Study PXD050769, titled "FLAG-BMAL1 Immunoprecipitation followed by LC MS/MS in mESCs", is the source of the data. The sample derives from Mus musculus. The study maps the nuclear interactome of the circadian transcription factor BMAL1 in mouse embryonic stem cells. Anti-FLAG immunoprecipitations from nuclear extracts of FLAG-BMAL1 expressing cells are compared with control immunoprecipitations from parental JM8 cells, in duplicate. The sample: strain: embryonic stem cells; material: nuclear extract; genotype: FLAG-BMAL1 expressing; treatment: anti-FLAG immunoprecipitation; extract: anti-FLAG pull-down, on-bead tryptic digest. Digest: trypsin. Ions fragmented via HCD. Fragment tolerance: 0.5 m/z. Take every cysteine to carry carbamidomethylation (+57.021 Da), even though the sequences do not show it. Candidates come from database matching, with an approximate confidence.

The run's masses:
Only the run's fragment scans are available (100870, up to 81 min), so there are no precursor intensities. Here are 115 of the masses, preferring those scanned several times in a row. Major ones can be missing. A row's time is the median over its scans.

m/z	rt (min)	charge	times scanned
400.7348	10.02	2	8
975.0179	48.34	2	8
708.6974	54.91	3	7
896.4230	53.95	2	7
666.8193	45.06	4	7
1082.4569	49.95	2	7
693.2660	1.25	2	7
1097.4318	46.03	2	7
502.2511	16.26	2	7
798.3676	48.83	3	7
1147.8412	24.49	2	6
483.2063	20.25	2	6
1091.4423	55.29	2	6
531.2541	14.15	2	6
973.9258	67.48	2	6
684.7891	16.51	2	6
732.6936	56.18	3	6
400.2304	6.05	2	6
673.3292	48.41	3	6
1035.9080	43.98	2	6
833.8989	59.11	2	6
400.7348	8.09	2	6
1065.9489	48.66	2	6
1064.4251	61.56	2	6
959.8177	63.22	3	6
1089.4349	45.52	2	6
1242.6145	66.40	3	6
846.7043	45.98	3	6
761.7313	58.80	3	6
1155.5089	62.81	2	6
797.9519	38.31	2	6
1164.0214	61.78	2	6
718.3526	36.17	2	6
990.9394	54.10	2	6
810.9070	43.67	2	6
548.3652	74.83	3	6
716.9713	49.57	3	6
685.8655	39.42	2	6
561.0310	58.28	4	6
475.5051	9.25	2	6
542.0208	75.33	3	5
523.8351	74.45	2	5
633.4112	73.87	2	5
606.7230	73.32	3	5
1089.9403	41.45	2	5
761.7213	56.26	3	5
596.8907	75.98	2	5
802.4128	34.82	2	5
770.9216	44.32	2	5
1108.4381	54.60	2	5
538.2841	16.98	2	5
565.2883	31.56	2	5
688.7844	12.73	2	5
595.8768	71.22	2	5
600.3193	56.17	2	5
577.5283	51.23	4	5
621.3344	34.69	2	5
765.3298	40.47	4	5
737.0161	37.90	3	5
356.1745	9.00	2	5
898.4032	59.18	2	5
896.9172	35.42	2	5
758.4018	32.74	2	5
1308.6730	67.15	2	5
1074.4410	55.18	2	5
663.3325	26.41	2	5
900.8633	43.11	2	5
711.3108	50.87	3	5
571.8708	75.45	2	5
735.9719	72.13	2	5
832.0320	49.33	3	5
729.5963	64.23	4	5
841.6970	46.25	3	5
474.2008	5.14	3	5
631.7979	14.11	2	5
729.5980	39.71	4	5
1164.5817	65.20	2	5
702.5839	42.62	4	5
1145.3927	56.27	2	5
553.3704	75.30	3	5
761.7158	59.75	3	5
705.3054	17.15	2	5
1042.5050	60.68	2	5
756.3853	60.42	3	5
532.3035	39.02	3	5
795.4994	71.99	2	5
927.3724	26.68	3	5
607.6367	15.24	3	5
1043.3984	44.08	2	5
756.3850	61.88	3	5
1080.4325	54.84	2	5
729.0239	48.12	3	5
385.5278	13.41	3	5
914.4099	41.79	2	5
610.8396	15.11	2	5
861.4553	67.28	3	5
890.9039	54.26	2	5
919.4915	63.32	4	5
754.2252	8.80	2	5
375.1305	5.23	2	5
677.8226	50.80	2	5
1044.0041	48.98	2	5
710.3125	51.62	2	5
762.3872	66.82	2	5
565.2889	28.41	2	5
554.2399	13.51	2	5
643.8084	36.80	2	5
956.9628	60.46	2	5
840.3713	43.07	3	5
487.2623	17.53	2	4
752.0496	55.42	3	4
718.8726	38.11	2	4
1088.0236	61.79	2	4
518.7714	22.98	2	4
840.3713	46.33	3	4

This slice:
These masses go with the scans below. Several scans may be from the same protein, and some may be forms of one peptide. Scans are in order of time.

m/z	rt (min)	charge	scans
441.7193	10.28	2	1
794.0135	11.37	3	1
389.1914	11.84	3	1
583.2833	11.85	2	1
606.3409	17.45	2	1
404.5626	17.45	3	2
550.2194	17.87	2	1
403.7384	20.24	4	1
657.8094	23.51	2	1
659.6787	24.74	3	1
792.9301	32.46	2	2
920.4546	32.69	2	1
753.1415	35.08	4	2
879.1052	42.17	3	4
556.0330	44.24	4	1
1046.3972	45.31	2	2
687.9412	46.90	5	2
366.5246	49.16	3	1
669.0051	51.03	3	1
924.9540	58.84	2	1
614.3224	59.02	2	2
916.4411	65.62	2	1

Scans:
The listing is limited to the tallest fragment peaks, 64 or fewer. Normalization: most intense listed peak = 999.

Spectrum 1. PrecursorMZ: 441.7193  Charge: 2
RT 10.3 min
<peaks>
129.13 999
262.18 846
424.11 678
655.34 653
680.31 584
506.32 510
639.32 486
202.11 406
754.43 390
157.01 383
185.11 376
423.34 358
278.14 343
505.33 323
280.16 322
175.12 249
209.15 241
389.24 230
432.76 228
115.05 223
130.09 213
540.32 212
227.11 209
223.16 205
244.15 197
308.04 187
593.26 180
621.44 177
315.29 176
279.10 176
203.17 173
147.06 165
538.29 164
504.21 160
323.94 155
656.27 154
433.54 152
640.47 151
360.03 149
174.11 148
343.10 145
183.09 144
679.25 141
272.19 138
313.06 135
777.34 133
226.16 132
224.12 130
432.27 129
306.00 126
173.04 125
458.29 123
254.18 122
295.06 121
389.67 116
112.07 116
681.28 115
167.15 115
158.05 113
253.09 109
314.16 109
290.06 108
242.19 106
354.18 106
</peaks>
Possible peptides: {"KVDYDSR": "almost certain"}
Fragment ions:
<peaks>
129.13 999 [?]
262.18 846 [y2]
424.11 678 [?]
655.34 653 [y5]
680.31 584 [?]
506.32 510 [b4]
639.32 486 [?]
202.11 406 [?]
754.43 390 [y6]
157.01 383 [?]
185.11 376 [?]
423.34 358 [?]
278.14 343 [?]
505.33 323 [?]
280.16 322 [?]
175.12 249 [y1]
209.15 241 [?]
389.24 230 [?]
432.76 228 [precursor-18(2+)]
115.05 223 [?]
130.09 213 [?]
540.32 212 [y4]
227.11 209 [?]
223.16 205 [?]
244.15 197 [y2-18]
308.04 187 [?]
593.26 180 [?]
621.44 177 [b5]
315.29 176 [a3]
279.10 176 [?]
203.17 173 [?]
147.06 165 [?]
538.29 164 [?]
504.21 160 [?]
323.94 155 [?]
656.27 154 [y5 13C]
433.54 152 [?]
640.47 151 [?]
360.03 149 [?]
174.11 148 [?]
343.10 145 [?]
183.09 144 [?]
679.25 141 [?]
272.19 138 [?]
313.06 135 [?]
777.34 133 [?]
226.16 132 [?]
224.12 130 [?]
432.27 129 [?]
306.00 126 [?]
173.04 125 [?]
458.29 123 [?]
254.18 122 [?]
295.06 121 [?]
389.67 116 [?]
112.07 116 [?]
681.28 115 [?]
167.15 115 [?]
158.05 113 [?]
253.09 109 [?]
314.16 109 [?]
290.06 108 [?]
242.19 106 [?]
354.18 106 [?]
</peaks>

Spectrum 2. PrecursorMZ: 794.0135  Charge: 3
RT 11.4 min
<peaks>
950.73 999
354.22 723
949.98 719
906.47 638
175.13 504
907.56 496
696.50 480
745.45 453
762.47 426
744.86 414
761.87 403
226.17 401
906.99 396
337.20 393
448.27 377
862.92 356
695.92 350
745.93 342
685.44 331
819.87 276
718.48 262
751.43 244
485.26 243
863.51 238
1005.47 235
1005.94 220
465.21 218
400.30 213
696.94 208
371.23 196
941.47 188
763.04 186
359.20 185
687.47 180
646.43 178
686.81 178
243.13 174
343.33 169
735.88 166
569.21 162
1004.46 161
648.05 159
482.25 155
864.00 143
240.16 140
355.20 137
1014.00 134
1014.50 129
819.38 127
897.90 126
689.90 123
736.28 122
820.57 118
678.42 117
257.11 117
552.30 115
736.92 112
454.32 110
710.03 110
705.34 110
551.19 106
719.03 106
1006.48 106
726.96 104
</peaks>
Possible peptides: {"(-17.03)-QNQQSSSDSGSSSTSEDERPKR": "almost certain"}
Fragment ions:
<peaks>
950.73 999 [?]
354.22 723 [b3]
949.98 719 [y18(2+)]
906.47 638 [y17(2+)]
175.13 504 [y1]
907.56 496 [?]
696.50 480 [?]
745.45 453 [?]
762.47 426 [?]
744.86 414 [?]
761.87 403 [y14(2+)]
226.17 401 [b2]
906.99 396 [?]
337.20 393 [b3-17]
448.27 377 [?]
862.92 356 [y16(2+)]
695.92 350 [?]
745.93 342 [?]
685.44 331 [y5]
819.87 276 [y15(2+)]
718.48 262 [y13(2+)]
751.43 244 [?]
485.26 243 [?]
863.51 238 [?]
1005.47 235 [?]
1005.94 220 [?]
465.21 218 [b4-17 or y7(2+)]
400.30 213 [y3]
696.94 208 [?]
371.23 196 [?]
941.47 188 [?]
763.04 186 [?]
359.20 185 [?]
687.47 180 [?]
646.43 178 [y11(2+)]
686.81 178 [?]
243.13 174 [?]
343.33 169 [y5(2+)]
735.88 166 [?]
569.21 162 [b5]
1004.46 161 [?]
648.05 159 [?]
482.25 155 [b4]
864.00 143 [?]
240.16 140 [?]
355.20 137 [b3 13C]
1014.00 134 [y19(2+)]
1014.50 129 [?]
819.38 127 [?]
897.90 126 [?]
689.90 123 [y12(2+)]
736.28 122 [b21(3+)]
820.57 118 [?]
678.42 117 [?]
257.11 117 [?]
552.30 115 [b5-17]
736.92 112 [?]
454.32 110 [?]
710.03 110 [?]
705.34 110 [?]
551.19 106 [b5-18]
719.03 106 [?]
1006.48 106 [?]
726.96 104 [?]
</peaks>

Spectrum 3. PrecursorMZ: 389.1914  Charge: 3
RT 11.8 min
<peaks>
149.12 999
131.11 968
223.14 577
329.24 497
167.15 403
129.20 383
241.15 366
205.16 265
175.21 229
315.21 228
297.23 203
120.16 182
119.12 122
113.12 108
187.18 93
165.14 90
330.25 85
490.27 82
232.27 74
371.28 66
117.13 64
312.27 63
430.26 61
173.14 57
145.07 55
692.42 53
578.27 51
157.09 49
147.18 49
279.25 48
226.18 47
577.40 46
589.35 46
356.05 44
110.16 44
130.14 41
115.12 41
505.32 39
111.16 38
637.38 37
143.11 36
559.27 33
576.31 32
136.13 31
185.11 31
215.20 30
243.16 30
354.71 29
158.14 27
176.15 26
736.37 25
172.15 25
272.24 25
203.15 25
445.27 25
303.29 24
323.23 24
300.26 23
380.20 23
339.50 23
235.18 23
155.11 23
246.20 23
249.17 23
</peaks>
Possible peptides: {"GSSNKDFTPGR": "almost certain"}
Fragment ions:
<peaks>
149.12 999 [?]
131.11 968 [?]
223.14 577 [?]
329.24 497 [y3]
167.15 403 [?]
129.20 383 [?]
241.15 366 [?]
205.16 265 [?]
175.21 229 [y1]
315.21 228 [?]
297.23 203 [?]
120.16 182 [immonium F]
119.12 122 [?]
113.12 108 [?]
187.18 93 [?]
165.14 90 [y3(2+)]
330.25 85 [?]
490.27 82 [?]
232.27 74 [?]
371.28 66 [?]
117.13 64 [?]
312.27 63 [?]
430.26 61 [y4]
173.14 57 [?]
145.07 55 [b2]
692.42 53 [y6]
578.27 51 [?]
157.09 49 [?]
147.18 49 [?]
279.25 48 [?]
226.18 47 [?]
577.40 46 [y5]
589.35 46 [b6]
356.05 44 [?]
110.16 44 [?]
130.14 41 [?]
115.12 41 [?]
505.32 39 [?]
111.16 38 [?]
637.38 37 [?]
143.11 36 [?]
559.27 33 [?]
576.31 32 [?]
136.13 31 [?]
185.11 31 [?]
215.20 30 [?]
243.16 30 [?]
354.71 29 [?]
158.14 27 [?]
176.15 26 [?]
736.37 25 [b7]
172.15 25 [?]
272.24 25 [?]
203.15 25 [?]
445.27 25 [?]
303.29 24 [?]
323.23 24 [?]
300.26 23 [?]
380.20 23 [?]
339.50 23 [?]
235.18 23 [?]
155.11 23 [?]
246.20 23 [?]
249.17 23 [?]
</peaks>

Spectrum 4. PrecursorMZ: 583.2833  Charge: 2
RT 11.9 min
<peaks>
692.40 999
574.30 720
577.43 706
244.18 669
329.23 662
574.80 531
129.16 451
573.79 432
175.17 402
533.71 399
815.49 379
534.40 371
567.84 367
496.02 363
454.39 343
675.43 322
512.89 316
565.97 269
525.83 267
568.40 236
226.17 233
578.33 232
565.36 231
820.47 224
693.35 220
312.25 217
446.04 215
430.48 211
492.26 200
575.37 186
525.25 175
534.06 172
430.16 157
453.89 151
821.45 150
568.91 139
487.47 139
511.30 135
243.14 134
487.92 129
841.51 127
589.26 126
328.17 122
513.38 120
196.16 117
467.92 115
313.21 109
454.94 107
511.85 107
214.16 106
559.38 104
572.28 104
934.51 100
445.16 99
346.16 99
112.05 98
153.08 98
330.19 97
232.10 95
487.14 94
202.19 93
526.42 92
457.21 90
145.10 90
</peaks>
The same neutral mass as scan 3, in a different charge state and at about the same time. Shared peaks include scan 3's b2, b6, y1, y3, y4, y5 and y6.
Possible peptides: {"GSSNKDFTPGR": "almost certain"}
Fragment ions:
<peaks>
692.40 999 [y6]
574.30 720 [precursor-18(2+)]
577.43 706 [y5]
244.18 669 [?]
329.23 662 [y3]
574.80 531 [?]
129.16 451 [?]
573.79 432 [?]
175.17 402 [y1]
533.71 399 [?]
815.49 379 [?]
534.40 371 [?]
567.84 367 [?]
496.02 363 [?]
454.39 343 [?]
675.43 322 [?]
512.89 316 [?]
565.97 269 [?]
525.83 267 [?]
568.40 236 [?]
226.17 233 [?]
578.33 232 [y5 13C]
565.36 231 [?]
820.47 224 [y7]
693.35 220 [y6 13C]
312.25 217 [y3-17]
446.04 215 [?]
430.48 211 [?]
492.26 200 [?]
575.37 186 [?]
525.25 175 [?]
534.06 172 [?]
430.16 157 [y4]
453.89 151 [?]
821.45 150 [y7 13C]
568.91 139 [?]
487.47 139 [?]
511.30 135 [y9(2+)]
243.14 134 [?]
487.92 129 [?]
841.51 127 [?]
589.26 126 [b6]
328.17 122 [b4-18]
513.38 120 [?]
196.16 117 [?]
467.92 115 [y8(2+) or b9(2+)]
313.21 109 [?]
454.94 107 [?]
511.85 107 [?]
214.16 106 [b3-18 or y2-18]
559.38 104 [y5-18]
572.28 104 [b6-17]
934.51 100 [y8 or b9]
445.16 99 [?]
346.16 99 [b4]
112.05 98 [?]
153.08 98 [?]
330.19 97 [?]
232.10 95 [b3 or y2]
487.14 94 [?]
202.19 93 [?]
526.42 92 [?]
457.21 90 [b5-17]
145.10 90 [b2]
</peaks>

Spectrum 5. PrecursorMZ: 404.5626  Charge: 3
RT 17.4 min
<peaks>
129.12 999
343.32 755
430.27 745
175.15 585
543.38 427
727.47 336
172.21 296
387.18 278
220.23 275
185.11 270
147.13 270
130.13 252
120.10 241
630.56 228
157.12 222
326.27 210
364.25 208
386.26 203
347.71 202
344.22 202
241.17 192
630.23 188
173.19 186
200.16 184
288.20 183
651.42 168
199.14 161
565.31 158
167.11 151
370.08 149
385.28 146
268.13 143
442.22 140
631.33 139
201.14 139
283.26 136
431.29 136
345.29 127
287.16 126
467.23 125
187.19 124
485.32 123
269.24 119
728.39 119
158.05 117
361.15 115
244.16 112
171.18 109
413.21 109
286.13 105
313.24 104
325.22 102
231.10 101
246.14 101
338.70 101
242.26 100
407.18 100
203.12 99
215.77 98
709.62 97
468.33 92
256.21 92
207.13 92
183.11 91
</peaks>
Possible peptides: {"AKSPTPSLSPAR": "almost certain"}
Fragment ions:
<peaks>
129.12 999 [?]
343.32 755 [y3]
430.27 745 [y4]
175.15 585 [y1]
543.38 427 [y5]
727.47 336 [y7]
172.21 296 [a2 or y3(2+)]
387.18 278 [?]
220.23 275 [?]
185.11 270 [?]
147.13 270 [?]
130.13 252 [?]
120.10 241 [?]
630.56 228 [?]
157.12 222 [y1-18]
326.27 210 [y3-17 or b7-18(2+)]
364.25 208 [y7(2+)]
386.26 203 [?]
347.71 202 [?]
344.22 202 [?]
241.17 192 [?]
630.23 188 [?]
173.19 186 [?]
200.16 184 [b2]
288.20 183 [?]
651.42 168 [b7-18]
199.14 161 [?]
565.31 158 [?]
167.11 151 [?]
370.08 149 [?]
385.28 146 [?]
268.13 143 [?]
442.22 140 [?]
631.33 139 [?]
201.14 139 [?]
283.26 136 [?]
431.29 136 [y4 13C]
345.29 127 [?]
287.16 126 [b3]
467.23 125 [?]
187.19 124 [?]
485.32 123 [b5]
269.24 119 [?]
728.39 119 [y7 13C]
158.05 117 [?]
361.15 115 [?]
244.16 112 [?]
171.18 109 [?]
413.21 109 [y4-17]
286.13 105 [?]
313.24 104 [?]
325.22 102 [y3-18]
231.10 101 [?]
246.14 101 [y2]
338.70 101 [?]
242.26 100 [?]
407.18 100 [?]
203.12 99 [?]
215.77 98 [?]
709.62 97 [?]
468.33 92 [?]
256.21 92 [?]
207.13 92 [?]
183.11 91 [b2-17]
</peaks>

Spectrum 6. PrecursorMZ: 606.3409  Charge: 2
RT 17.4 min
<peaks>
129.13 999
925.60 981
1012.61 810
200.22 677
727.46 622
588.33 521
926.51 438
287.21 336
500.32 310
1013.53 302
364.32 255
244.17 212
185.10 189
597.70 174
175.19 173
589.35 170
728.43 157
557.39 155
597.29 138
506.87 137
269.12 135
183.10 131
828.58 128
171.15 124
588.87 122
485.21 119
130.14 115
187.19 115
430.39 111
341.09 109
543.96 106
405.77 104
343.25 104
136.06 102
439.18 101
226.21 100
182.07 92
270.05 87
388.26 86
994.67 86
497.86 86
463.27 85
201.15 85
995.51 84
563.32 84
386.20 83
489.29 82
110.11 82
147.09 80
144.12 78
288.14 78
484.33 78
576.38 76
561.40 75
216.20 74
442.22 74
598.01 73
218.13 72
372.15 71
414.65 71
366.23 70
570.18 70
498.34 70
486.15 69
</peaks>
Same neutral mass as scan 5, in a different charge state and at about the same time. Recurring here: that scan's b2, b3, b5, y1, y3, y4, y7 and y7(2+).
Possible peptides: {"AKSPTPSLSPAR": "almost certain"}
Fragment ions:
<peaks>
129.13 999 [?]
925.60 981 [y9]
1012.61 810 [y10]
200.22 677 [b2]
727.46 622 [y7]
588.33 521 [?]
926.51 438 [y9 13C]
287.21 336 [b3]
500.32 310 [?]
1013.53 302 [y10 13C]
364.32 255 [y7(2+)]
244.17 212 [?]
185.10 189 [?]
597.70 174 [?]
175.19 173 [y1]
589.35 170 [?]
728.43 157 [y7 13C]
557.39 155 [?]
597.29 138 [precursor-18(2+)]
506.87 137 [y10(2+)]
269.12 135 [b3-18]
183.10 131 [b2-17]
828.58 128 [y8]
171.15 124 [?]
588.87 122 [?]
485.21 119 [b5]
130.14 115 [?]
187.19 115 [?]
430.39 111 [y4]
341.09 109 [?]
543.96 106 [?]
405.77 104 [?]
343.25 104 [y3]
136.06 102 [?]
439.18 101 [?]
226.21 100 [?]
182.07 92 [?]
270.05 87 [?]
388.26 86 [?]
994.67 86 [?]
497.86 86 [?]
463.27 85 [y9(2+)]
201.15 85 [?]
995.51 84 [?]
563.32 84 [?]
386.20 83 [?]
489.29 82 [?]
110.11 82 [?]
147.09 80 [?]
144.12 78 [?]
288.14 78 [?]
484.33 78 [?]
576.38 76 [?]
561.40 75 [?]
216.20 74 [?]
442.22 74 [?]
598.01 73 [?]
218.13 72 [?]
372.15 71 [?]
414.65 71 [y8(2+)]
366.23 70 [b4-18]
570.18 70 [?]
498.34 70 [?]
486.15 69 [?]
</peaks>

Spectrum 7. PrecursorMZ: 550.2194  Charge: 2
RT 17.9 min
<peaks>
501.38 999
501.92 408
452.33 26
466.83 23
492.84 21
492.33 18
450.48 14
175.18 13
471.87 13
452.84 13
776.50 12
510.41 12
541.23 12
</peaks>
Possible peptides: unknown

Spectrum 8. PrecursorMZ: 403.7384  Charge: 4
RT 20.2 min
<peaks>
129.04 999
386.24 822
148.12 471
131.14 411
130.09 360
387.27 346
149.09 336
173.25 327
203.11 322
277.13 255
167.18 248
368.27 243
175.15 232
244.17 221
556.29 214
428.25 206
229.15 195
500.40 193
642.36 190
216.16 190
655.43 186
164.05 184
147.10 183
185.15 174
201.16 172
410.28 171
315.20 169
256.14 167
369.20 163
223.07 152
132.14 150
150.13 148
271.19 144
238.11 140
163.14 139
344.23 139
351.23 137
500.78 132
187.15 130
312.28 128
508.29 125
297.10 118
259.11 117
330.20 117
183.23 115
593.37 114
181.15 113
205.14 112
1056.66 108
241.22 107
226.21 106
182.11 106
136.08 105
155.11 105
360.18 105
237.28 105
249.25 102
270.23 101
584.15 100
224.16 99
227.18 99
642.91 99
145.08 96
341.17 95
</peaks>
Possible peptides: {"ISKVEGTEIVKPSPK": "almost certain"}
Fragment ions:
<peaks>
129.04 999 [y1-18]
386.24 822 [?]
148.12 471 [?]
131.14 411 [?]
130.09 360 [?]
387.27 346 [?]
149.09 336 [?]
173.25 327 [a2]
203.11 322 [?]
277.13 255 [?]
167.18 248 [?]
368.27 243 [?]
175.15 232 [?]
244.17 221 [y2]
556.29 214 [y5]
428.25 206 [y4 or b4]
229.15 195 [?]
500.40 193 [?]
642.36 190 [y12(2+)]
216.16 190 [?]
655.43 186 [y6]
164.05 184 [?]
147.10 183 [y1]
185.15 174 [?]
201.16 172 [b2]
410.28 171 [b4-18 or y4-18]
315.20 169 [?]
256.14 167 [?]
369.20 163 [?]
223.07 152 [?]
132.14 150 [?]
150.13 148 [?]
271.19 144 [?]
238.11 140 [?]
163.14 139 [?]
344.23 139 [?]
351.23 137 [?]
500.78 132 [?]
187.15 130 [?]
312.28 128 [?]
508.29 125 [?]
297.10 118 [?]
259.11 117 [?]
330.20 117 [?]
183.23 115 [?]
593.37 114 [?]
181.15 113 [?]
205.14 112 [?]
1056.66 108 [b10]
241.22 107 [?]
226.21 106 [?]
182.11 106 [?]
136.08 105 [?]
155.11 105 [?]
360.18 105 [?]
237.28 105 [?]
249.25 102 [?]
270.23 101 [?]
584.15 100 [?]
224.16 99 [?]
227.18 99 [?]
642.91 99 [?]
145.08 96 [?]
341.17 95 [?]
</peaks>

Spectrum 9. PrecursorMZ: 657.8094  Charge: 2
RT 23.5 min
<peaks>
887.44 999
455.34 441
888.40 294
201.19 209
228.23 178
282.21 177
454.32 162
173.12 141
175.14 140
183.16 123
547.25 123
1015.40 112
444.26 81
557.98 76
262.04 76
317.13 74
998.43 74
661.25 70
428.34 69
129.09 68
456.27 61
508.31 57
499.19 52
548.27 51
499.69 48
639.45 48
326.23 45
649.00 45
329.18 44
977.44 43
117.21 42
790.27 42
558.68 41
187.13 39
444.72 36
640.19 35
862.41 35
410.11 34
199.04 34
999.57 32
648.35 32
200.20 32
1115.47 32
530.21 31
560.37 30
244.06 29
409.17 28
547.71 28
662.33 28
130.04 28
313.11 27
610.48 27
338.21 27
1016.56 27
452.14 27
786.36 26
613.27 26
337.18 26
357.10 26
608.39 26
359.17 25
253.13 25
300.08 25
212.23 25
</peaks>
Possible peptides: {"VTVQPENPCDR": "almost certain"}
Fragment ions:
<peaks>
887.44 999 [y7]
455.34 441 [?]
888.40 294 [y7 13C]
201.19 209 [b2]
228.23 178 [?]
282.21 177 [b3-18]
454.32 162 [?]
173.12 141 [a2]
175.14 140 [y1]
183.16 123 [b2-18]
547.25 123 [y4]
1015.40 112 [y8]
444.26 81 [y7(2+)]
557.98 76 [?]
262.04 76 [?]
317.13 74 [?]
998.43 74 [y8-17]
661.25 70 [y5]
428.34 69 [b4]
129.09 68 [?]
456.27 61 [?]
508.31 57 [?]
499.19 52 [?]
548.27 51 [?]
499.69 48 [?]
639.45 48 [?]
326.23 45 [?]
649.00 45 [?]
329.18 44 [?]
977.44 43 [?]
117.21 42 [?]
790.27 42 [y6]
558.68 41 [?]
187.13 39 [?]
444.72 36 [?]
640.19 35 [?]
862.41 35 [?]
410.11 34 [?]
199.04 34 [?]
999.57 32 [y8-17 13C]
648.35 32 [?]
200.20 32 [?]
1115.47 32 [?]
530.21 31 [y4-17]
560.37 30 [?]
244.06 29 [?]
409.17 28 [?]
547.71 28 [?]
662.33 28 [y5 13C]
130.04 28 [?]
313.11 27 [?]
610.48 27 [?]
338.21 27 [?]
1016.56 27 [y8 13C]
452.14 27 [?]
786.36 26 [?]
613.27 26 [?]
337.18 26 [?]
357.10 26 [?]
608.39 26 [y10(2+)]
359.17 25 [?]
253.13 25 [?]
300.08 25 [?]
212.23 25 [?]
</peaks>

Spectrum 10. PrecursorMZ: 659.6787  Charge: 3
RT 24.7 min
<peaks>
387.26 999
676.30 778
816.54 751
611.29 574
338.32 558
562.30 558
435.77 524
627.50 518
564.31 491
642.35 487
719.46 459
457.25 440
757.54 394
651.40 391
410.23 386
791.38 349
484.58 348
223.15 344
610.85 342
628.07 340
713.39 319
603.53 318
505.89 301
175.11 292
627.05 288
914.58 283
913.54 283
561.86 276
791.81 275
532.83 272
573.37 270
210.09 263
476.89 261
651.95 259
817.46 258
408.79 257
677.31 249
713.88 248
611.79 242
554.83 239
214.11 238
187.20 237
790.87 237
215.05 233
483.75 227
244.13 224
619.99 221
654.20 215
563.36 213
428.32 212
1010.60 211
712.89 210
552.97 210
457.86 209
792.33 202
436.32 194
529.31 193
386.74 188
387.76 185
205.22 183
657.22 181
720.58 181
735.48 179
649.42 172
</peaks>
Possible peptides: {"RSPS(+79.97)PAPPPPPPPPPPRR": "highly likely", "RS(+79.97)PSPAPPPPPPPPPPRR": "less likely"}
The peaks do not settle the modification site.
Fragment ions for the first candidate:
<peaks>
387.26 999 [?]
676.30 778 [b6]
816.54 751 [y7]
611.29 574 [?]
338.32 558 [b7-98(2+)]
562.30 558 [?]
435.77 524 [?]
627.50 518 [precursor-98(3+)]
564.31 491 [?]
642.35 487 [?]
719.46 459 [y6]
457.25 440 [y8(2+)]
757.54 394 [?]
651.40 391 [y12(2+)]
410.23 386 [b4-98 or y3-18]
791.38 349 [?]
484.58 348 [b9(2+)]
223.15 344 [?]
610.85 342 [?]
628.07 340 [?]
713.39 319 [?]
603.53 318 [?]
505.89 301 [y9(2+)]
175.11 292 [y1]
627.05 288 [?]
914.58 283 [?]
913.54 283 [y8]
561.86 276 [?]
791.81 275 [?]
532.83 272 [?]
573.37 270 [?]
210.09 263 [?]
476.89 261 [?]
651.95 259 [?]
817.46 258 [y7 13C]
408.79 257 [y7(2+)]
677.31 249 [b6 13C]
713.88 248 [?]
611.79 242 [?]
554.83 239 [?]
214.11 238 [?]
187.20 237 [?]
790.87 237 [?]
215.05 233 [?]
483.75 227 [b10-98(2+)]
244.13 224 [b2]
619.99 221 [?]
654.20 215 [?]
563.36 213 [?]
428.32 212 [y3]
1010.60 211 [y9]
712.89 210 [?]
552.97 210 [?]
457.86 209 [?]
792.33 202 [?]
436.32 194 [?]
529.31 193 [?]
386.74 188 [b8-98(2+)]
387.76 185 [?]
205.22 183 [?]
657.22 181 [?]
720.58 181 [y6 13C]
735.48 179 [y14(2+)]
649.42 172 [?]
</peaks>

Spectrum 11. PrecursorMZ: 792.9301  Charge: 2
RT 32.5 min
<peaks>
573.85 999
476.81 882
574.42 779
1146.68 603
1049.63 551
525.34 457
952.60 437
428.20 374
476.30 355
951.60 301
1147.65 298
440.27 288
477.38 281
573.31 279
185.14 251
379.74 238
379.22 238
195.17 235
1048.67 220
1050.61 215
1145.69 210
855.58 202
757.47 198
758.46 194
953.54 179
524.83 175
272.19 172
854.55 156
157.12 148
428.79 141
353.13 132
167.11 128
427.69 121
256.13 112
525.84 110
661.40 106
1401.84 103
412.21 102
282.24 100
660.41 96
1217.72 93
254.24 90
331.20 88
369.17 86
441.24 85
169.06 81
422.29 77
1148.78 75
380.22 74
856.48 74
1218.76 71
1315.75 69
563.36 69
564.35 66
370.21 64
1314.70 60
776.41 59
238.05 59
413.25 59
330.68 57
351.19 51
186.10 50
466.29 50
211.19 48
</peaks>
Possible peptides: {"SPSPAPPPPPPPPPPR": "almost certain"}
Fragment ions:
<peaks>
573.85 999 [?]
476.81 882 [?]
574.42 779 [?]
1146.68 603 [?]
1049.63 551 [?]
525.34 457 [?]
952.60 437 [?]
428.20 374 [y8(2+)]
476.30 355 [y9(2+)]
951.60 301 [y9]
1147.65 298 [?]
440.27 288 [b5]
477.38 281 [?]
573.31 279 [y11(2+)]
185.14 251 [b2]
379.74 238 [?]
379.22 238 [?]
195.17 235 [?]
1048.67 220 [y10]
1050.61 215 [?]
1145.69 210 [y11]
855.58 202 [?]
757.47 198 [y7]
758.46 194 [?]
953.54 179 [?]
524.83 175 [y10(2+)]
272.19 172 [b3 or y2]
854.55 156 [y8]
157.12 148 [a2 or y1-18]
428.79 141 [?]
353.13 132 [?]
167.11 128 [b2-18]
427.69 121 [?]
256.13 112 [?]
525.84 110 [?]
661.40 106 [?]
1401.84 103 [?]
412.21 102 [a5]
282.24 100 [?]
660.41 96 [y6]
1217.72 93 [?]
254.24 90 [y2-18 or b3-18]
331.20 88 [?]
369.17 86 [b4 or y3]
441.24 85 [b5 13C]
169.06 81 [?]
422.29 77 [b5-18]
1148.78 75 [?]
380.22 74 [?]
856.48 74 [?]
1218.76 71 [?]
1315.75 69 [?]
563.36 69 [y5]
564.35 66 [?]
370.21 64 [?]
1314.70 60 [?]
776.41 59 [?]
238.05 59 [?]
413.25 59 [?]
330.68 57 [?]
351.19 51 [b4-18]
186.10 50 [?]
466.29 50 [y4]
211.19 48 [?]
</peaks>

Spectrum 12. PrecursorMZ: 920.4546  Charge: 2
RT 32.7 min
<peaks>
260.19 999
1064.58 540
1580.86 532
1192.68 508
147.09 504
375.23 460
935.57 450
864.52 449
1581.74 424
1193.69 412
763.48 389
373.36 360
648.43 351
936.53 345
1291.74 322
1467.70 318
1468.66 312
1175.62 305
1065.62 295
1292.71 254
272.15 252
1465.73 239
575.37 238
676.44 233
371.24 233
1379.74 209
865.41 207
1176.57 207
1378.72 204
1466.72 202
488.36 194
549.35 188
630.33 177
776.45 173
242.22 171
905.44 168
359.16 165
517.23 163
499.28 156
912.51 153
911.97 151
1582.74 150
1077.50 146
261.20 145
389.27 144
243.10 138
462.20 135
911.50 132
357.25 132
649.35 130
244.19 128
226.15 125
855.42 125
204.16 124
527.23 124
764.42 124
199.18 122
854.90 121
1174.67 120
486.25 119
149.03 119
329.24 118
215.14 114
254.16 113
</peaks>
Possible peptides: {"MKDSSVQEATSTSDILK": "almost certain"}
Fragment ions:
<peaks>
260.19 999 [b2 or y2]
1064.58 540 [y10]
1580.86 532 [y15]
1192.68 508 [y11]
147.09 504 [y1]
375.23 460 [b3]
935.57 450 [y9]
864.52 449 [y8]
1581.74 424 [y15 13C]
1193.69 412 [y11 13C]
763.48 389 [y7]
373.36 360 [y3]
648.43 351 [b6]
936.53 345 [y9 13C]
1291.74 322 [y12]
1467.70 318 [b14]
1468.66 312 [b14 13C]
1175.62 305 [y11-17]
1065.62 295 [y10 13C]
1292.71 254 [y12 13C]
272.15 252 [?]
1465.73 239 [y14]
575.37 238 [y5]
676.44 233 [y6]
371.24 233 [?]
1379.74 209 [y13 13C]
865.41 207 [y8 13C]
1176.57 207 [y11-17 13C]
1378.72 204 [y13]
1466.72 202 [y14 13C]
488.36 194 [y4]
549.35 188 [b5]
630.33 177 [b6-18]
776.45 173 [b7]
242.22 171 [b2-18 or y2-18]
905.44 168 [b8]
359.16 165 [?]
517.23 163 [?]
499.28 156 [?]
912.51 153 [?]
911.97 151 [?]
1582.74 150 [?]
1077.50 146 [b10]
261.20 145 [?]
389.27 144 [?]
243.10 138 [?]
462.20 135 [b4]
911.50 132 [precursor-18(2+)]
357.25 132 [b3-18]
649.35 130 [b6 13C]
244.19 128 [?]
226.15 125 [?]
855.42 125 [?]
204.16 124 [?]
527.23 124 [?]
764.42 124 [y7 13C]
199.18 122 [?]
854.90 121 [y16(2+)]
1174.67 120 [y11-18]
486.25 119 [?]
149.03 119 [?]
329.24 118 [?]
215.14 114 [?]
254.16 113 [?]
</peaks>

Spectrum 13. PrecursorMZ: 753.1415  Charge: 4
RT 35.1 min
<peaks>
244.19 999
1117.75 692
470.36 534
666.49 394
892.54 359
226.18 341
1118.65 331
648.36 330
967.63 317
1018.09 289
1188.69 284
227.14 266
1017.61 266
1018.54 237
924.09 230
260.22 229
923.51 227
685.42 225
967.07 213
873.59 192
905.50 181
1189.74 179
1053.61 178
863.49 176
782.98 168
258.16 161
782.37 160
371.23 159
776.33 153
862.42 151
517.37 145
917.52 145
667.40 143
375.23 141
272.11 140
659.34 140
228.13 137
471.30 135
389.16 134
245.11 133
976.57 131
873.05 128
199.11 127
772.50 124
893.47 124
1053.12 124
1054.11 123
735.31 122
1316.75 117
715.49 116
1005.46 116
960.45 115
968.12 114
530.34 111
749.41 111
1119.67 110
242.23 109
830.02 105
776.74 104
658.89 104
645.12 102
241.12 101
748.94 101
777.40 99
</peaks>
Against scan 12, this peptide measures about 1169.64 Da heavier. Shared peaks include scan 12's b3, b6, b7 and b8. Shifted by that mass: scan 12's y1 to 1316.75 (y12 here).
Possible peptides: {"MKDSSVQEATSTSDILKAPKPEPVPEPK": "almost certain"}
Fragment ions:
<peaks>
244.19 999 [y2]
1117.75 692 [y10 or y21(2+)]
470.36 534 [y4]
666.49 394 [y6]
892.54 359 [y8]
226.18 341 [y2-18]
1118.65 331 [?]
648.36 330 [b6]
967.63 317 [?]
1018.09 289 [?]
1188.69 284 [y11]
227.14 266 [?]
1017.61 266 [y19(2+)]
1018.54 237 [?]
924.09 230 [?]
260.22 229 [b2]
923.51 227 [y17(2+)]
685.42 225 [?]
967.07 213 [y18(2+)]
873.59 192 [?]
905.50 181 [b8]
1189.74 179 [y11 13C]
1053.61 178 [?]
863.49 176 [?]
782.98 168 [?]
258.16 161 [?]
782.37 160 [?]
371.23 159 [?]
776.33 153 [b7]
862.42 151 [?]
517.37 145 [?]
917.52 145 [?]
667.40 143 [y6 13C]
375.23 141 [b3]
272.11 140 [?]
659.34 140 [?]
228.13 137 [?]
471.30 135 [y4 13C]
389.16 134 [?]
245.11 133 [?]
976.57 131 [b9]
873.05 128 [y16(2+)]
199.11 127 [?]
772.50 124 [?]
893.47 124 [y8 13C]
1053.12 124 [y20(2+)]
1054.11 123 [?]
735.31 122 [?]
1316.75 117 [y12]
715.49 116 [y13(2+)]
1005.46 116 [?]
960.45 115 [?]
968.12 114 [?]
530.34 111 [?]
749.41 111 [?]
1119.67 110 [?]
242.23 109 [b2-18]
830.02 105 [?]
776.74 104 [?]
658.89 104 [?]
645.12 102 [?]
241.12 101 [?]
748.94 101 [precursor-18(4+)]
777.40 99 [?]
</peaks>

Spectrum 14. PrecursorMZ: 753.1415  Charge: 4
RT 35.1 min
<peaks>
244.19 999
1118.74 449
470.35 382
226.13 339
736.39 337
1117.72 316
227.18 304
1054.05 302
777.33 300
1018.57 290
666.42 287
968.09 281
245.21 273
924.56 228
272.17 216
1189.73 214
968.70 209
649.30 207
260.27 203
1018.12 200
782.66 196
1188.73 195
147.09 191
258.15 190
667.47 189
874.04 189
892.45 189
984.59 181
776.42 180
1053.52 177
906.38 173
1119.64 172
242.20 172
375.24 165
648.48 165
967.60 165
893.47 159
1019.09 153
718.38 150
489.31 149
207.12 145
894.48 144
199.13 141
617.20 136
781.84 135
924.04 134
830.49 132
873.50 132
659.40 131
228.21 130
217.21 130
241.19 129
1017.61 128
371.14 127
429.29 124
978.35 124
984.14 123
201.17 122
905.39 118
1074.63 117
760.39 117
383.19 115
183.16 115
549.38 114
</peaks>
Same precursor as scan 13 and at about the same time. Shared peaks include that scan's b7, b8, y2, y4, y6, y8, y11 and y19(2+).
Possible peptides: {"MKDSSVQEATSTSDILKAPKPEPVPEPK": "almost certain"}
Fragment ions:
<peaks>
244.19 999 [y2]
1118.74 449 [?]
470.35 382 [y4]
226.13 339 [y2-18]
736.39 337 [?]
1117.72 316 [y10]
227.18 304 [?]
1054.05 302 [?]
777.33 300 [?]
1018.57 290 [?]
666.42 287 [y6]
968.09 281 [?]
245.21 273 [?]
924.56 228 [?]
272.17 216 [?]
1189.73 214 [?]
968.70 209 [?]
649.30 207 [?]
260.27 203 [b2]
1018.12 200 [?]
782.66 196 [?]
1188.73 195 [y11]
147.09 191 [y1]
258.15 190 [?]
667.47 189 [?]
874.04 189 [?]
892.45 189 [y8]
984.59 181 [?]
776.42 180 [b7]
1053.52 177 [?]
906.38 173 [?]
1119.64 172 [?]
242.20 172 [b2-18]
375.24 165 [b3]
648.48 165 [b6 or y6-18]
967.60 165 [?]
893.47 159 [?]
1019.09 153 [?]
718.38 150 [?]
489.31 149 [?]
207.12 145 [?]
894.48 144 [?]
199.13 141 [?]
617.20 136 [?]
781.84 135 [?]
924.04 134 [?]
830.49 132 [?]
873.50 132 [?]
659.40 131 [?]
228.21 130 [?]
217.21 130 [?]
241.19 129 [?]
1017.61 128 [y19(2+)]
371.14 127 [?]
429.29 124 [?]
978.35 124 [?]
984.14 123 [?]
201.17 122 [?]
905.39 118 [b8]
1074.63 117 [?]
760.39 117 [?]
383.19 115 [?]
183.16 115 [?]
549.38 114 [b5]
</peaks>

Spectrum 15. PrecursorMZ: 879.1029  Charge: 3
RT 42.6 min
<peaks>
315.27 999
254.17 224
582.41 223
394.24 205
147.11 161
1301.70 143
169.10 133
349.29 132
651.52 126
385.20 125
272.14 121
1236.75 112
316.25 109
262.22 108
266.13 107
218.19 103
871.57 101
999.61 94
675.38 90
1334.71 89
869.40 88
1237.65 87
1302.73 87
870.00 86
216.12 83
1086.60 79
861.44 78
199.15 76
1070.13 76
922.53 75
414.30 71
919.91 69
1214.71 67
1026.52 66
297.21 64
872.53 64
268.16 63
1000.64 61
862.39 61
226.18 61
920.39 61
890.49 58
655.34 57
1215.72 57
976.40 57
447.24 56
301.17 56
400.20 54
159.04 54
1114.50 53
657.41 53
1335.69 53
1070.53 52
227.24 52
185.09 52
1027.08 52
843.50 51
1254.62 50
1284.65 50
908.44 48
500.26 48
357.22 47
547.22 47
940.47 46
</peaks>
Possible peptides: {"KPPAPPSPVQSQSPSTNWS(+79.97)PAVPAK": "more likely than not", "KPPAPPSPVQSQSPS(+79.97)TNWSPAVPAK": "less likely"}
The peaks do not settle the modification site.
Fragment ions for the first candidate:
<peaks>
315.27 999 [y3]
254.17 224 [?]
582.41 223 [y6]
394.24 205 [b4]
147.11 161 [y1]
1301.70 143 [b13]
169.10 133 [?]
349.29 132 [?]
651.52 126 [b13(2+) or y7-98]
385.20 125 [?]
272.14 121 [?]
1236.75 112 [?]
316.25 109 [?]
262.22 108 [?]
266.13 107 [?]
218.19 103 [y2]
871.57 101 [b9]
999.61 94 [b10]
675.38 90 [b7]
1334.71 89 [y12]
869.40 88 [?]
1237.65 87 [y11]
1302.73 87 [b13 13C]
870.00 86 [?]
216.12 83 [?]
1086.60 79 [b11]
861.44 78 [?]
199.15 76 [?]
1070.13 76 [?]
922.53 75 [?]
414.30 71 [y4]
919.91 69 [?]
1214.71 67 [b12]
1026.52 66 [?]
297.21 64 [y3-18]
872.53 64 [b9 13C]
268.16 63 [?]
1000.64 61 [b10 13C]
862.39 61 [?]
226.18 61 [b2]
920.39 61 [?]
890.49 58 [?]
655.34 57 [?]
1215.72 57 [b12 13C]
976.40 57 [?]
447.24 56 [?]
301.17 56 [?]
400.20 54 [?]
159.04 54 [immonium W]
1114.50 53 [?]
657.41 53 [b7-18]
1335.69 53 [y12 13C]
1070.53 52 [?]
227.24 52 [?]
185.09 52 [?]
1027.08 52 [b20-98(2+)]
843.50 51 [?]
1254.62 50 [?]
1284.65 50 [?]
908.44 48 [?]
500.26 48 [?]
357.22 47 [?]
547.22 47 [?]
940.47 46 [?]
</peaks>

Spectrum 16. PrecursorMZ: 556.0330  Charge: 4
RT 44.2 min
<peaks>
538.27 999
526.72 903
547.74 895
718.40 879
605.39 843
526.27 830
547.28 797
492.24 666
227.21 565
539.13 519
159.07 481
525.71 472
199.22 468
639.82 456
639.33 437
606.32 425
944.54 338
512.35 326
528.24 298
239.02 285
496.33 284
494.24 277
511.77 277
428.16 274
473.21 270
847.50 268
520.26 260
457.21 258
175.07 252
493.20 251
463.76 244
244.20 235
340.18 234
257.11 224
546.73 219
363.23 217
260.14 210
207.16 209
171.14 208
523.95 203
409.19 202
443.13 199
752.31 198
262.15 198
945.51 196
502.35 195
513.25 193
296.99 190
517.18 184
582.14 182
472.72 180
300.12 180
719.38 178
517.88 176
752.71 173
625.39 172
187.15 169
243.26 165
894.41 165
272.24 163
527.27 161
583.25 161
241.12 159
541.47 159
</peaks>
Possible peptides: {"RKGEESESFLNPELLETSR": "almost certain"}
Fragment ions:
<peaks>
538.27 999 [?]
526.72 903 [?]
547.74 895 [?]
718.40 879 [y6]
605.39 843 [y5]
526.27 830 [?]
547.28 797 [?]
492.24 666 [y4]
227.21 565 [?]
539.13 519 [?]
159.07 481 [?]
525.71 472 [b9(2+)]
199.22 468 [?]
639.82 456 [?]
639.33 437 [b11(2+)]
606.32 425 [y5 13C]
944.54 338 [y8]
512.35 326 [?]
528.24 298 [?]
239.02 285 [?]
496.33 284 [?]
494.24 277 [?]
511.77 277 [?]
428.16 274 [?]
473.21 270 [?]
847.50 268 [y7]
520.26 260 [?]
457.21 258 [?]
175.07 252 [y1]
493.20 251 [y4 13C]
463.76 244 [?]
244.20 235 [y2-18]
340.18 234 [?]
257.11 224 [?]
546.73 219 [?]
363.23 217 [y3]
260.14 210 [?]
207.16 209 [?]
171.14 208 [?]
523.95 203 [?]
409.19 202 [?]
443.13 199 [?]
752.31 198 [b13(2+)]
262.15 198 [y2]
945.51 196 [y8 13C]
502.35 195 [?]
513.25 193 [?]
296.99 190 [?]
517.18 184 [?]
582.14 182 [?]
472.72 180 [?]
300.12 180 [?]
719.38 178 [y6 13C]
517.88 176 [?]
752.71 173 [?]
625.39 172 [?]
187.15 169 [?]
243.26 165 [?]
894.41 165 [?]
272.24 163 [?]
527.27 161 [?]
583.25 161 [?]
241.12 159 [?]
541.47 159 [?]
</peaks>

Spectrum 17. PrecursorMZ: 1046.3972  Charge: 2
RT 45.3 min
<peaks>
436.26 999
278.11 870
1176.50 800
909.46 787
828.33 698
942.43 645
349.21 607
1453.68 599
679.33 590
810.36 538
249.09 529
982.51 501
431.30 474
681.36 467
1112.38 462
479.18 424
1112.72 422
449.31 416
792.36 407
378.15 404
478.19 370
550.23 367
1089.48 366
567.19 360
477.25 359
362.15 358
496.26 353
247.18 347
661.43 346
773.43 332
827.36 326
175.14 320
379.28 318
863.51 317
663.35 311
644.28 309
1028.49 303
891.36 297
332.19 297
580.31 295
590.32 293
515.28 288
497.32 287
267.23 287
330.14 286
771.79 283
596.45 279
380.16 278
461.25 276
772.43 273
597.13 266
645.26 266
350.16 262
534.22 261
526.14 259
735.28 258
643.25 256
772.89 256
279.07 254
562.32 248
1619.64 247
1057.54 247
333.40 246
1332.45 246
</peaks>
Possible peptides: {"GGYMDDGGYSM(+15.99)NFNMSSSR": "almost certain"}
Fragment ions:
<peaks>
436.26 999 [y4]
278.11 870 [b3]
1176.50 800 [y10]
909.46 787 [?]
828.33 698 [y7]
942.43 645 [y8]
349.21 607 [y3]
1453.68 599 [y13]
679.33 590 [?]
810.36 538 [?]
249.09 529 [?]
982.51 501 [?]
431.30 474 [?]
681.36 467 [y6]
1112.38 462 [?]
479.18 424 [?]
1112.72 422 [?]
449.31 416 [?]
792.36 407 [?]
378.15 404 [?]
478.19 370 [?]
550.23 367 [?]
1089.48 366 [y9]
567.19 360 [y5]
477.25 359 [?]
362.15 358 [?]
496.26 353 [a5]
247.18 347 [?]
661.43 346 [?]
773.43 332 [?]
827.36 326 [?]
175.14 320 [y1]
379.28 318 [?]
863.51 317 [?]
663.35 311 [?]
644.28 309 [?]
1028.49 303 [?]
891.36 297 [?]
332.19 297 [y3-17]
580.31 295 [?]
590.32 293 [?]
515.28 288 [?]
497.32 287 [?]
267.23 287 [?]
330.14 286 [?]
771.79 283 [?]
596.45 279 [?]
380.16 278 [?]
461.25 276 [?]
772.43 273 [?]
597.13 266 [?]
645.26 266 [?]
350.16 262 [?]
534.22 261 [?]
526.14 259 [?]
735.28 258 [b8-18]
643.25 256 [?]
772.89 256 [?]
279.07 254 [?]
562.32 248 [?]
1619.64 247 [?]
1057.54 247 [?]
333.40 246 [?]
1332.45 246 [?]
</peaks>

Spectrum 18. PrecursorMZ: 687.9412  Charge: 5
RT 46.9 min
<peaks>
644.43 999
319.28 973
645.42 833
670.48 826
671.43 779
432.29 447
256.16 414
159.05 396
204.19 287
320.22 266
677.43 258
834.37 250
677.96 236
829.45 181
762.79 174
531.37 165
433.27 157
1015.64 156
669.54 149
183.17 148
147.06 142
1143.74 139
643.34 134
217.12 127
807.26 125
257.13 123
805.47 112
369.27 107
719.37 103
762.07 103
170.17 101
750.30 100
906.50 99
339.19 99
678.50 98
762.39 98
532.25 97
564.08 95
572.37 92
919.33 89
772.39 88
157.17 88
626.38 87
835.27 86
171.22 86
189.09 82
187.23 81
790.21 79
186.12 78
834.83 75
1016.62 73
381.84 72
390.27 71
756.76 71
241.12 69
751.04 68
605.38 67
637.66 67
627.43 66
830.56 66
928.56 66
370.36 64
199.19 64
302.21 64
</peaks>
Possible peptides: {"WDKDDFESEEEDVKTTQPIQSVGKPSSIIK": "almost certain"}
Fragment ions:
<peaks>
644.43 999 [y6]
319.28 973 [?]
645.42 833 [?]
670.48 826 [?]
671.43 779 [?]
432.29 447 [?]
256.16 414 [?]
159.05 396 [immonium W]
204.19 287 [?]
320.22 266 [?]
677.43 258 [y13(2+)]
834.37 250 [?]
677.96 236 [?]
829.45 181 [y8]
762.79 174 [?]
531.37 165 [?]
433.27 157 [?]
1015.64 156 [y10]
669.54 149 [?]
183.17 148 [?]
147.06 142 [y1]
1143.74 139 [y11]
643.34 134 [?]
217.12 127 [?]
807.26 125 [b6]
257.13 123 [?]
805.47 112 [y22(3+)]
369.27 107 [?]
719.37 103 [y20(3+)]
762.07 103 [?]
170.17 101 [?]
750.30 100 [?]
906.50 99 [y17(2+)]
339.19 99 [?]
678.50 98 [?]
762.39 98 [y21(3+)]
532.25 97 [?]
564.08 95 [?]
572.37 92 [y11(2+)]
919.33 89 [b7-17]
772.39 88 [y7]
157.17 88 [?]
626.38 87 [y6-18]
835.27 86 [?]
171.22 86 [?]
189.09 82 [?]
187.23 81 [y3(2+)]
790.21 79 [b6-17]
186.12 78 [?]
834.83 75 [?]
1016.62 73 [y10 13C]
381.84 72 [?]
390.27 71 [?]
756.76 71 [?]
241.12 69 [?]
751.04 68 [?]
605.38 67 [?]
637.66 67 [?]
627.43 66 [?]
830.56 66 [y8 13C]
928.56 66 [y9]
370.36 64 [?]
199.19 64 [?]
302.21 64 [b2]
</peaks>

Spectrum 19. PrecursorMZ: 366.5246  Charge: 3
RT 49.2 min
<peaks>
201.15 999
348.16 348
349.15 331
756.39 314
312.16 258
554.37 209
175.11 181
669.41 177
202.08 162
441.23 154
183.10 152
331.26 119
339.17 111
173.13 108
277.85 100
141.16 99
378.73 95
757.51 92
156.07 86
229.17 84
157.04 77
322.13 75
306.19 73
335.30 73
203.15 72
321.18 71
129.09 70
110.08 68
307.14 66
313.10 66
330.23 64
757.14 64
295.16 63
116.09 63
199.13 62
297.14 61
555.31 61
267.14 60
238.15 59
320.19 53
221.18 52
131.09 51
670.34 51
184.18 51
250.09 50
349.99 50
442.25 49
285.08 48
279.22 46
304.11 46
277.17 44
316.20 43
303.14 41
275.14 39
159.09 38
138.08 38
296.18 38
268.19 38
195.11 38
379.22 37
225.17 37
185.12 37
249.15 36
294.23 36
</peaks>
Possible peptides: {"DLISDLEHR": "almost certain"}
Fragment ions:
<peaks>
201.15 999 [a2]
348.16 348 [?]
349.15 331 [?]
756.39 314 [y6]
312.16 258 [y2]
554.37 209 [y4]
175.11 181 [y1]
669.41 177 [y5]
202.08 162 [?]
441.23 154 [y3]
183.10 152 [?]
331.26 119 [?]
339.17 111 [?]
173.13 108 [?]
277.85 100 [y4(2+)]
141.16 99 [?]
378.73 95 [y6(2+)]
757.51 92 [?]
156.07 86 [?]
229.17 84 [b2]
157.04 77 [?]
322.13 75 [?]
306.19 73 [?]
335.30 73 [y5(2+)]
203.15 72 [?]
321.18 71 [?]
129.09 70 [?]
110.08 68 [immonium H]
307.14 66 [?]
313.10 66 [?]
330.23 64 [?]
757.14 64 [?]
295.16 63 [y2-17]
116.09 63 [?]
199.13 62 [?]
297.14 61 [?]
555.31 61 [y4 13C]
267.14 60 [?]
238.15 59 [?]
320.19 53 [?]
221.18 52 [?]
131.09 51 [?]
670.34 51 [y5 13C]
184.18 51 [?]
250.09 50 [?]
349.99 50 [?]
442.25 49 [y3 13C]
285.08 48 [?]
279.22 46 [?]
304.11 46 [?]
277.17 44 [?]
316.20 43 [?]
303.14 41 [?]
275.14 39 [?]
159.09 38 [?]
138.08 38 [?]
296.18 38 [?]
268.19 38 [?]
195.11 38 [?]
379.22 37 [?]
225.17 37 [?]
185.12 37 [?]
249.15 36 [?]
294.23 36 [y2-18]
</peaks>

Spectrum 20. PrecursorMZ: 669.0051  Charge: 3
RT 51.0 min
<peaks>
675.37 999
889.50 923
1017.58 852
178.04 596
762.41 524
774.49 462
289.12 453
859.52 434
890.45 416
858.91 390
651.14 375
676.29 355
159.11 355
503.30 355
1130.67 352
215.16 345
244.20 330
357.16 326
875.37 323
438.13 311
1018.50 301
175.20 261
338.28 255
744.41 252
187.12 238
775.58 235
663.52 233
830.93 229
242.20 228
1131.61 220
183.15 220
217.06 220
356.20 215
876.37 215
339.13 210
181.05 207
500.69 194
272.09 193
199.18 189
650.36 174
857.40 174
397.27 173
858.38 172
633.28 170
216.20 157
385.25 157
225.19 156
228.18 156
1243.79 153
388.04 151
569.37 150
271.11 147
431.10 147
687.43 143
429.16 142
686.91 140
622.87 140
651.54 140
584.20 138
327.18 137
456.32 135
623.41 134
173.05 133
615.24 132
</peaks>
Possible peptides: {"CQGSTVELLQDVGDVTKR": "almost certain"}
Fragment ions:
<peaks>
675.37 999 [y6]
889.50 923 [y8]
1017.58 852 [y9]
178.04 596 [?]
762.41 524 [b7]
774.49 462 [y7]
289.12 453 [b2]
859.52 434 [?]
890.45 416 [y8 13C]
858.91 390 [y16(2+)]
651.14 375 [?]
676.29 355 [y6 13C]
159.11 355 [?]
503.30 355 [y4]
1130.67 352 [y10]
215.16 345 [?]
244.20 330 [?]
357.16 326 [?]
875.37 323 [b8]
438.13 311 [?]
1018.50 301 [y9 13C]
175.20 261 [y1]
338.28 255 [y6(2+)]
744.41 252 [b7-18]
187.12 238 [?]
775.58 235 [y7 13C]
663.52 233 [?]
830.93 229 [y15(2+)]
242.20 228 [?]
1131.61 220 [y10 13C]
183.15 220 [?]
217.06 220 [?]
356.20 215 [?]
876.37 215 [b8 13C]
339.13 210 [?]
181.05 207 [?]
500.69 194 [?]
272.09 193 [b2-17]
199.18 189 [?]
650.36 174 [?]
857.40 174 [b8-18]
397.27 173 [?]
858.38 172 [?]
633.28 170 [b6]
216.20 157 [?]
385.25 157 [?]
225.19 156 [?]
228.18 156 [?]
1243.79 153 [y11]
388.04 151 [y7(2+)]
569.37 150 [?]
271.11 147 [b2-18]
431.10 147 [?]
687.43 143 [?]
429.16 142 [?]
686.91 140 [y12(2+)]
622.87 140 [?]
651.54 140 [?]
584.20 138 [?]
327.18 137 [?]
456.32 135 [?]
623.41 134 [?]
173.05 133 [?]
615.24 132 [b6-18]
</peaks>

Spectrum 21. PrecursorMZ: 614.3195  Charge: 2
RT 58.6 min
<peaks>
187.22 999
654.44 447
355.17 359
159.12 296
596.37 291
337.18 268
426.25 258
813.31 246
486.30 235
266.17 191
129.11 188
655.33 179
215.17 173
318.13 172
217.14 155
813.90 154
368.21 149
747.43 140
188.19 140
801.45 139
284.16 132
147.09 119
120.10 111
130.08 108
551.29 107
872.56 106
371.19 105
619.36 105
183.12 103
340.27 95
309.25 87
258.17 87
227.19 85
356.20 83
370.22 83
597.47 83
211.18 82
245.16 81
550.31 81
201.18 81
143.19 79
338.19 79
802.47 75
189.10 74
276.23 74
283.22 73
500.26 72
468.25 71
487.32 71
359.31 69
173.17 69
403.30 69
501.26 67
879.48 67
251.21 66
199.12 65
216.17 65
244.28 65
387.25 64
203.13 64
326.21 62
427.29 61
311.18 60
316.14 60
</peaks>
Possible peptides: no confident match

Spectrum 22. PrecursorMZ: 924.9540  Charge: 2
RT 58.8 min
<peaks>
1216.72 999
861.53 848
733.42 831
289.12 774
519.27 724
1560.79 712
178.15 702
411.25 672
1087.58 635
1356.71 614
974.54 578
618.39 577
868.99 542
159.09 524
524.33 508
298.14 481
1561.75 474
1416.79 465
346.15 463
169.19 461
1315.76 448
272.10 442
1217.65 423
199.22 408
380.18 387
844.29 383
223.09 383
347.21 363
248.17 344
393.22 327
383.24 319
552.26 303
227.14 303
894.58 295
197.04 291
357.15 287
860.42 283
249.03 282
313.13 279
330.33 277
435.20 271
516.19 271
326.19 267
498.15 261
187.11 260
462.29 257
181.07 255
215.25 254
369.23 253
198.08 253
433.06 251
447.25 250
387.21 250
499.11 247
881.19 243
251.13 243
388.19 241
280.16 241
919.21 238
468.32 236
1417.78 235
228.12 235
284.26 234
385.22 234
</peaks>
Relative to scan 20, this peptide measures about 156.10 Da lighter. The peaks in common include that scan's b2. Shifted by that mass: that scan's y6 to 519.27 (y5 here), y7 to 618.39 (y6 here), y8 to 733.42 (y7 here), y9 to 861.53 (y8 here), y10 to 974.54 (y9 here).
Possible peptides: {"CQGSTVELLQDVGDVTK": "almost certain"}
Fragment ions:
<peaks>
1216.72 999 [y11]
861.53 848 [y8]
733.42 831 [y7]
289.12 774 [b2]
519.27 724 [y5]
1560.79 712 [y15]
178.15 702 [?]
411.25 672 [?]
1087.58 635 [y10]
1356.71 614 [?]
974.54 578 [y9]
618.39 577 [y6]
868.99 542 [?]
159.09 524 [?]
524.33 508 [?]
298.14 481 [?]
1561.75 474 [y15 13C]
1416.79 465 [y13]
346.15 463 [b3]
169.19 461 [?]
1315.76 448 [y12]
272.10 442 [b2-17]
1217.65 423 [y11 13C]
199.22 408 [?]
380.18 387 [?]
844.29 383 [?]
223.09 383 [?]
347.21 363 [?]
248.17 344 [y2]
393.22 327 [?]
383.24 319 [?]
552.26 303 [?]
227.14 303 [?]
894.58 295 [?]
197.04 291 [?]
357.15 287 [?]
860.42 283 [?]
249.03 282 [?]
313.13 279 [?]
330.33 277 [y3-17]
435.20 271 [?]
516.19 271 [b5-18]
326.19 267 [?]
498.15 261 [?]
187.11 260 [?]
462.29 257 [y4]
181.07 255 [?]
215.25 254 [?]
369.23 253 [?]
198.08 253 [?]
433.06 251 [b4]
447.25 250 [?]
387.21 250 [?]
499.11 247 [?]
881.19 243 [?]
251.13 243 [?]
388.19 241 [?]
280.16 241 [?]
919.21 238 [?]
468.32 236 [?]
1417.78 235 [y13 13C]
228.12 235 [?]
284.26 234 [?]
385.22 234 [?]
</peaks>

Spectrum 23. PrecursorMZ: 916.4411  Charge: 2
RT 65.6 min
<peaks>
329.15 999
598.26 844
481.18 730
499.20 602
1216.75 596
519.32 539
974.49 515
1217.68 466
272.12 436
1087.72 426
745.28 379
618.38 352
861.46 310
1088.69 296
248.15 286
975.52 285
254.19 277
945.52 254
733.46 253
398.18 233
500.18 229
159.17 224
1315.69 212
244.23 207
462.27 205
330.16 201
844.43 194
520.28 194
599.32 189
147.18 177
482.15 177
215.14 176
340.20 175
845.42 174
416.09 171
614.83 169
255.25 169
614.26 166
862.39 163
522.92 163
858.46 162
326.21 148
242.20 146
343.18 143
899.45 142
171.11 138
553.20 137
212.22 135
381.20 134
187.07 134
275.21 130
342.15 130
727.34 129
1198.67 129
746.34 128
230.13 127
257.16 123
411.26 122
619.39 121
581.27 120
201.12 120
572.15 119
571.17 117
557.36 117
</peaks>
Against scan 22, the neutral mass is about 17.03 Da lighter. Shared peaks include that scan's y5, y6, y7, y8, y9, y10, y11 and y12. Shifted by that mass: scan 22's b2 to 272.12, b3 to 329.15, b4 to 416.09.
Possible peptides: {"CQ(-17.03)GSTVELLQDVGDVTK": "more likely than not"}
Fragment ions:
<peaks>
329.15 999 [b3]
598.26 844 [b6-18]
481.18 730 [?]
499.20 602 [b5-18]
1216.75 596 [y11]
519.32 539 [y5]
974.49 515 [y9]
1217.68 466 [y11 13C]
272.12 436 [b2]
1087.72 426 [y10]
745.28 379 [b7]
618.38 352 [y6]
861.46 310 [y8]
1088.69 296 [y10 13C]
248.15 286 [y2]
975.52 285 [y9 13C]
254.19 277 [b2-18]
945.52 254 [?]
733.46 253 [y7]
398.18 233 [b4-18]
500.18 229 [?]
159.17 224 [?]
1315.69 212 [y12]
244.23 207 [a2]
462.27 205 [y4]
330.16 201 [?]
844.43 194 [y8-17]
520.28 194 [y5 13C]
599.32 189 [?]
147.18 177 [y1]
482.15 177 [?]
215.14 176 [?]
340.20 175 [?]
845.42 174 [?]
416.09 171 [b4]
614.83 169 [?]
255.25 169 [?]
614.26 166 [?]
862.39 163 [y8 13C]
522.92 163 [?]
858.46 162 [b8]
326.21 148 [?]
242.20 146 [?]
343.18 143 [?]
899.45 142 [?]
171.11 138 [?]
553.20 137 [?]
212.22 135 [?]
381.20 134 [?]
187.07 134 [?]
275.21 130 [?]
342.15 130 [?]
727.34 129 [b7-18]
1198.67 129 [y11-18]
746.34 128 [b7 13C]
230.13 127 [?]
257.16 123 [?]
411.26 122 [?]
619.39 121 [y6 13C]
581.27 120 [?]
201.12 120 [?]
572.15 119 [?]
571.17 117 [?]
557.36 117 [?]
</peaks>

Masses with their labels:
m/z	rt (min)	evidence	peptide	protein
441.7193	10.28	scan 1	KVDYDSR	Rbbp6
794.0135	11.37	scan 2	(-17.03)-QNQQSSSDSGSSSTSEDERPKR	Srrm1
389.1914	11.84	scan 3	GSSNKDFTPGR	Rbbp6
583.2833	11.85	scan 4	GSSNKDFTPGR	Rbbp6
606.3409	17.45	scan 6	AKSPTPSLSPAR	Srrm1
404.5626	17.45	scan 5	AKSPTPSLSPAR	Srrm1
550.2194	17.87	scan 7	unassigned	-
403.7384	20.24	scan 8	ISKVEGTEIVKPSPK	Rbbp6
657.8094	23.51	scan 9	VTVQPENPCDR	Gdf3
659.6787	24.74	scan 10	RSPS(+79.97)PAPPPPPPPPPPRR (site uncertain)	Srrm1
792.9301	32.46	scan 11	SPSPAPPPPPPPPPPR	Srrm1
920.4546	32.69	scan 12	MKDSSVQEATSTSDILK	Srrm1
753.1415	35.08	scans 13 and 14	MKDSSVQEATSTSDILKAPKPEPVPEPK	Srrm1
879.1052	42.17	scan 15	KPPAPPSPVQSQSPSTNWS(+79.97)PAVPAK (site uncertain)	Srrm1
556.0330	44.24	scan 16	RKGEESESFLNPELLETSR	Rbbp6
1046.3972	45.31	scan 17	GGYMDDGGYSM(+15.99)NFNMSSSR	Rbmxl1
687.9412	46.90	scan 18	WDKDDFESEEEDVKTTQPIQSVGKPSSIIK	Rbbp6
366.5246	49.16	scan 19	DLISDLEHR	Trim6
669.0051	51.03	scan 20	CQGSTVELLQDVGDVTKR	Trim6
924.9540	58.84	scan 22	CQGSTVELLQDVGDVTK	Trim6
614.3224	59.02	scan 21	unassigned	-
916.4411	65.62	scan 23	CQ(-17.03)GSTVELLQDVGDVTK (uncertain)	Trim6, if the peptide is right

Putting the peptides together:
- Scans 1, 3, 4, 8, 16 and 18: 5 peptides of E3 ubiquitin-protein ligase RBBP6 (Rbbp6, P97868). These scans cover residues 941-959, 1167-1181, 1322-1351, 1462-1472 and 1475-1481 of its 1790 residues.
- Scans 2, 5, 6, 10, 11, 12, 13, 14 and 15: 7 peptides of Serine/arginine repetitive matrix protein 1 (Srrm1, Q52KI8). These scans cover residues 230-257, 486-507, 571-588, 804-828 and 830-841 of its 946 residues.
- Scans 19, 20 and 22: 3 peptides of Tripartite motif-containing protein 6 (Trim6, Q8BGE7). These scans cover residues 232-258 of its 488 residues. Scan 23 may belong here too.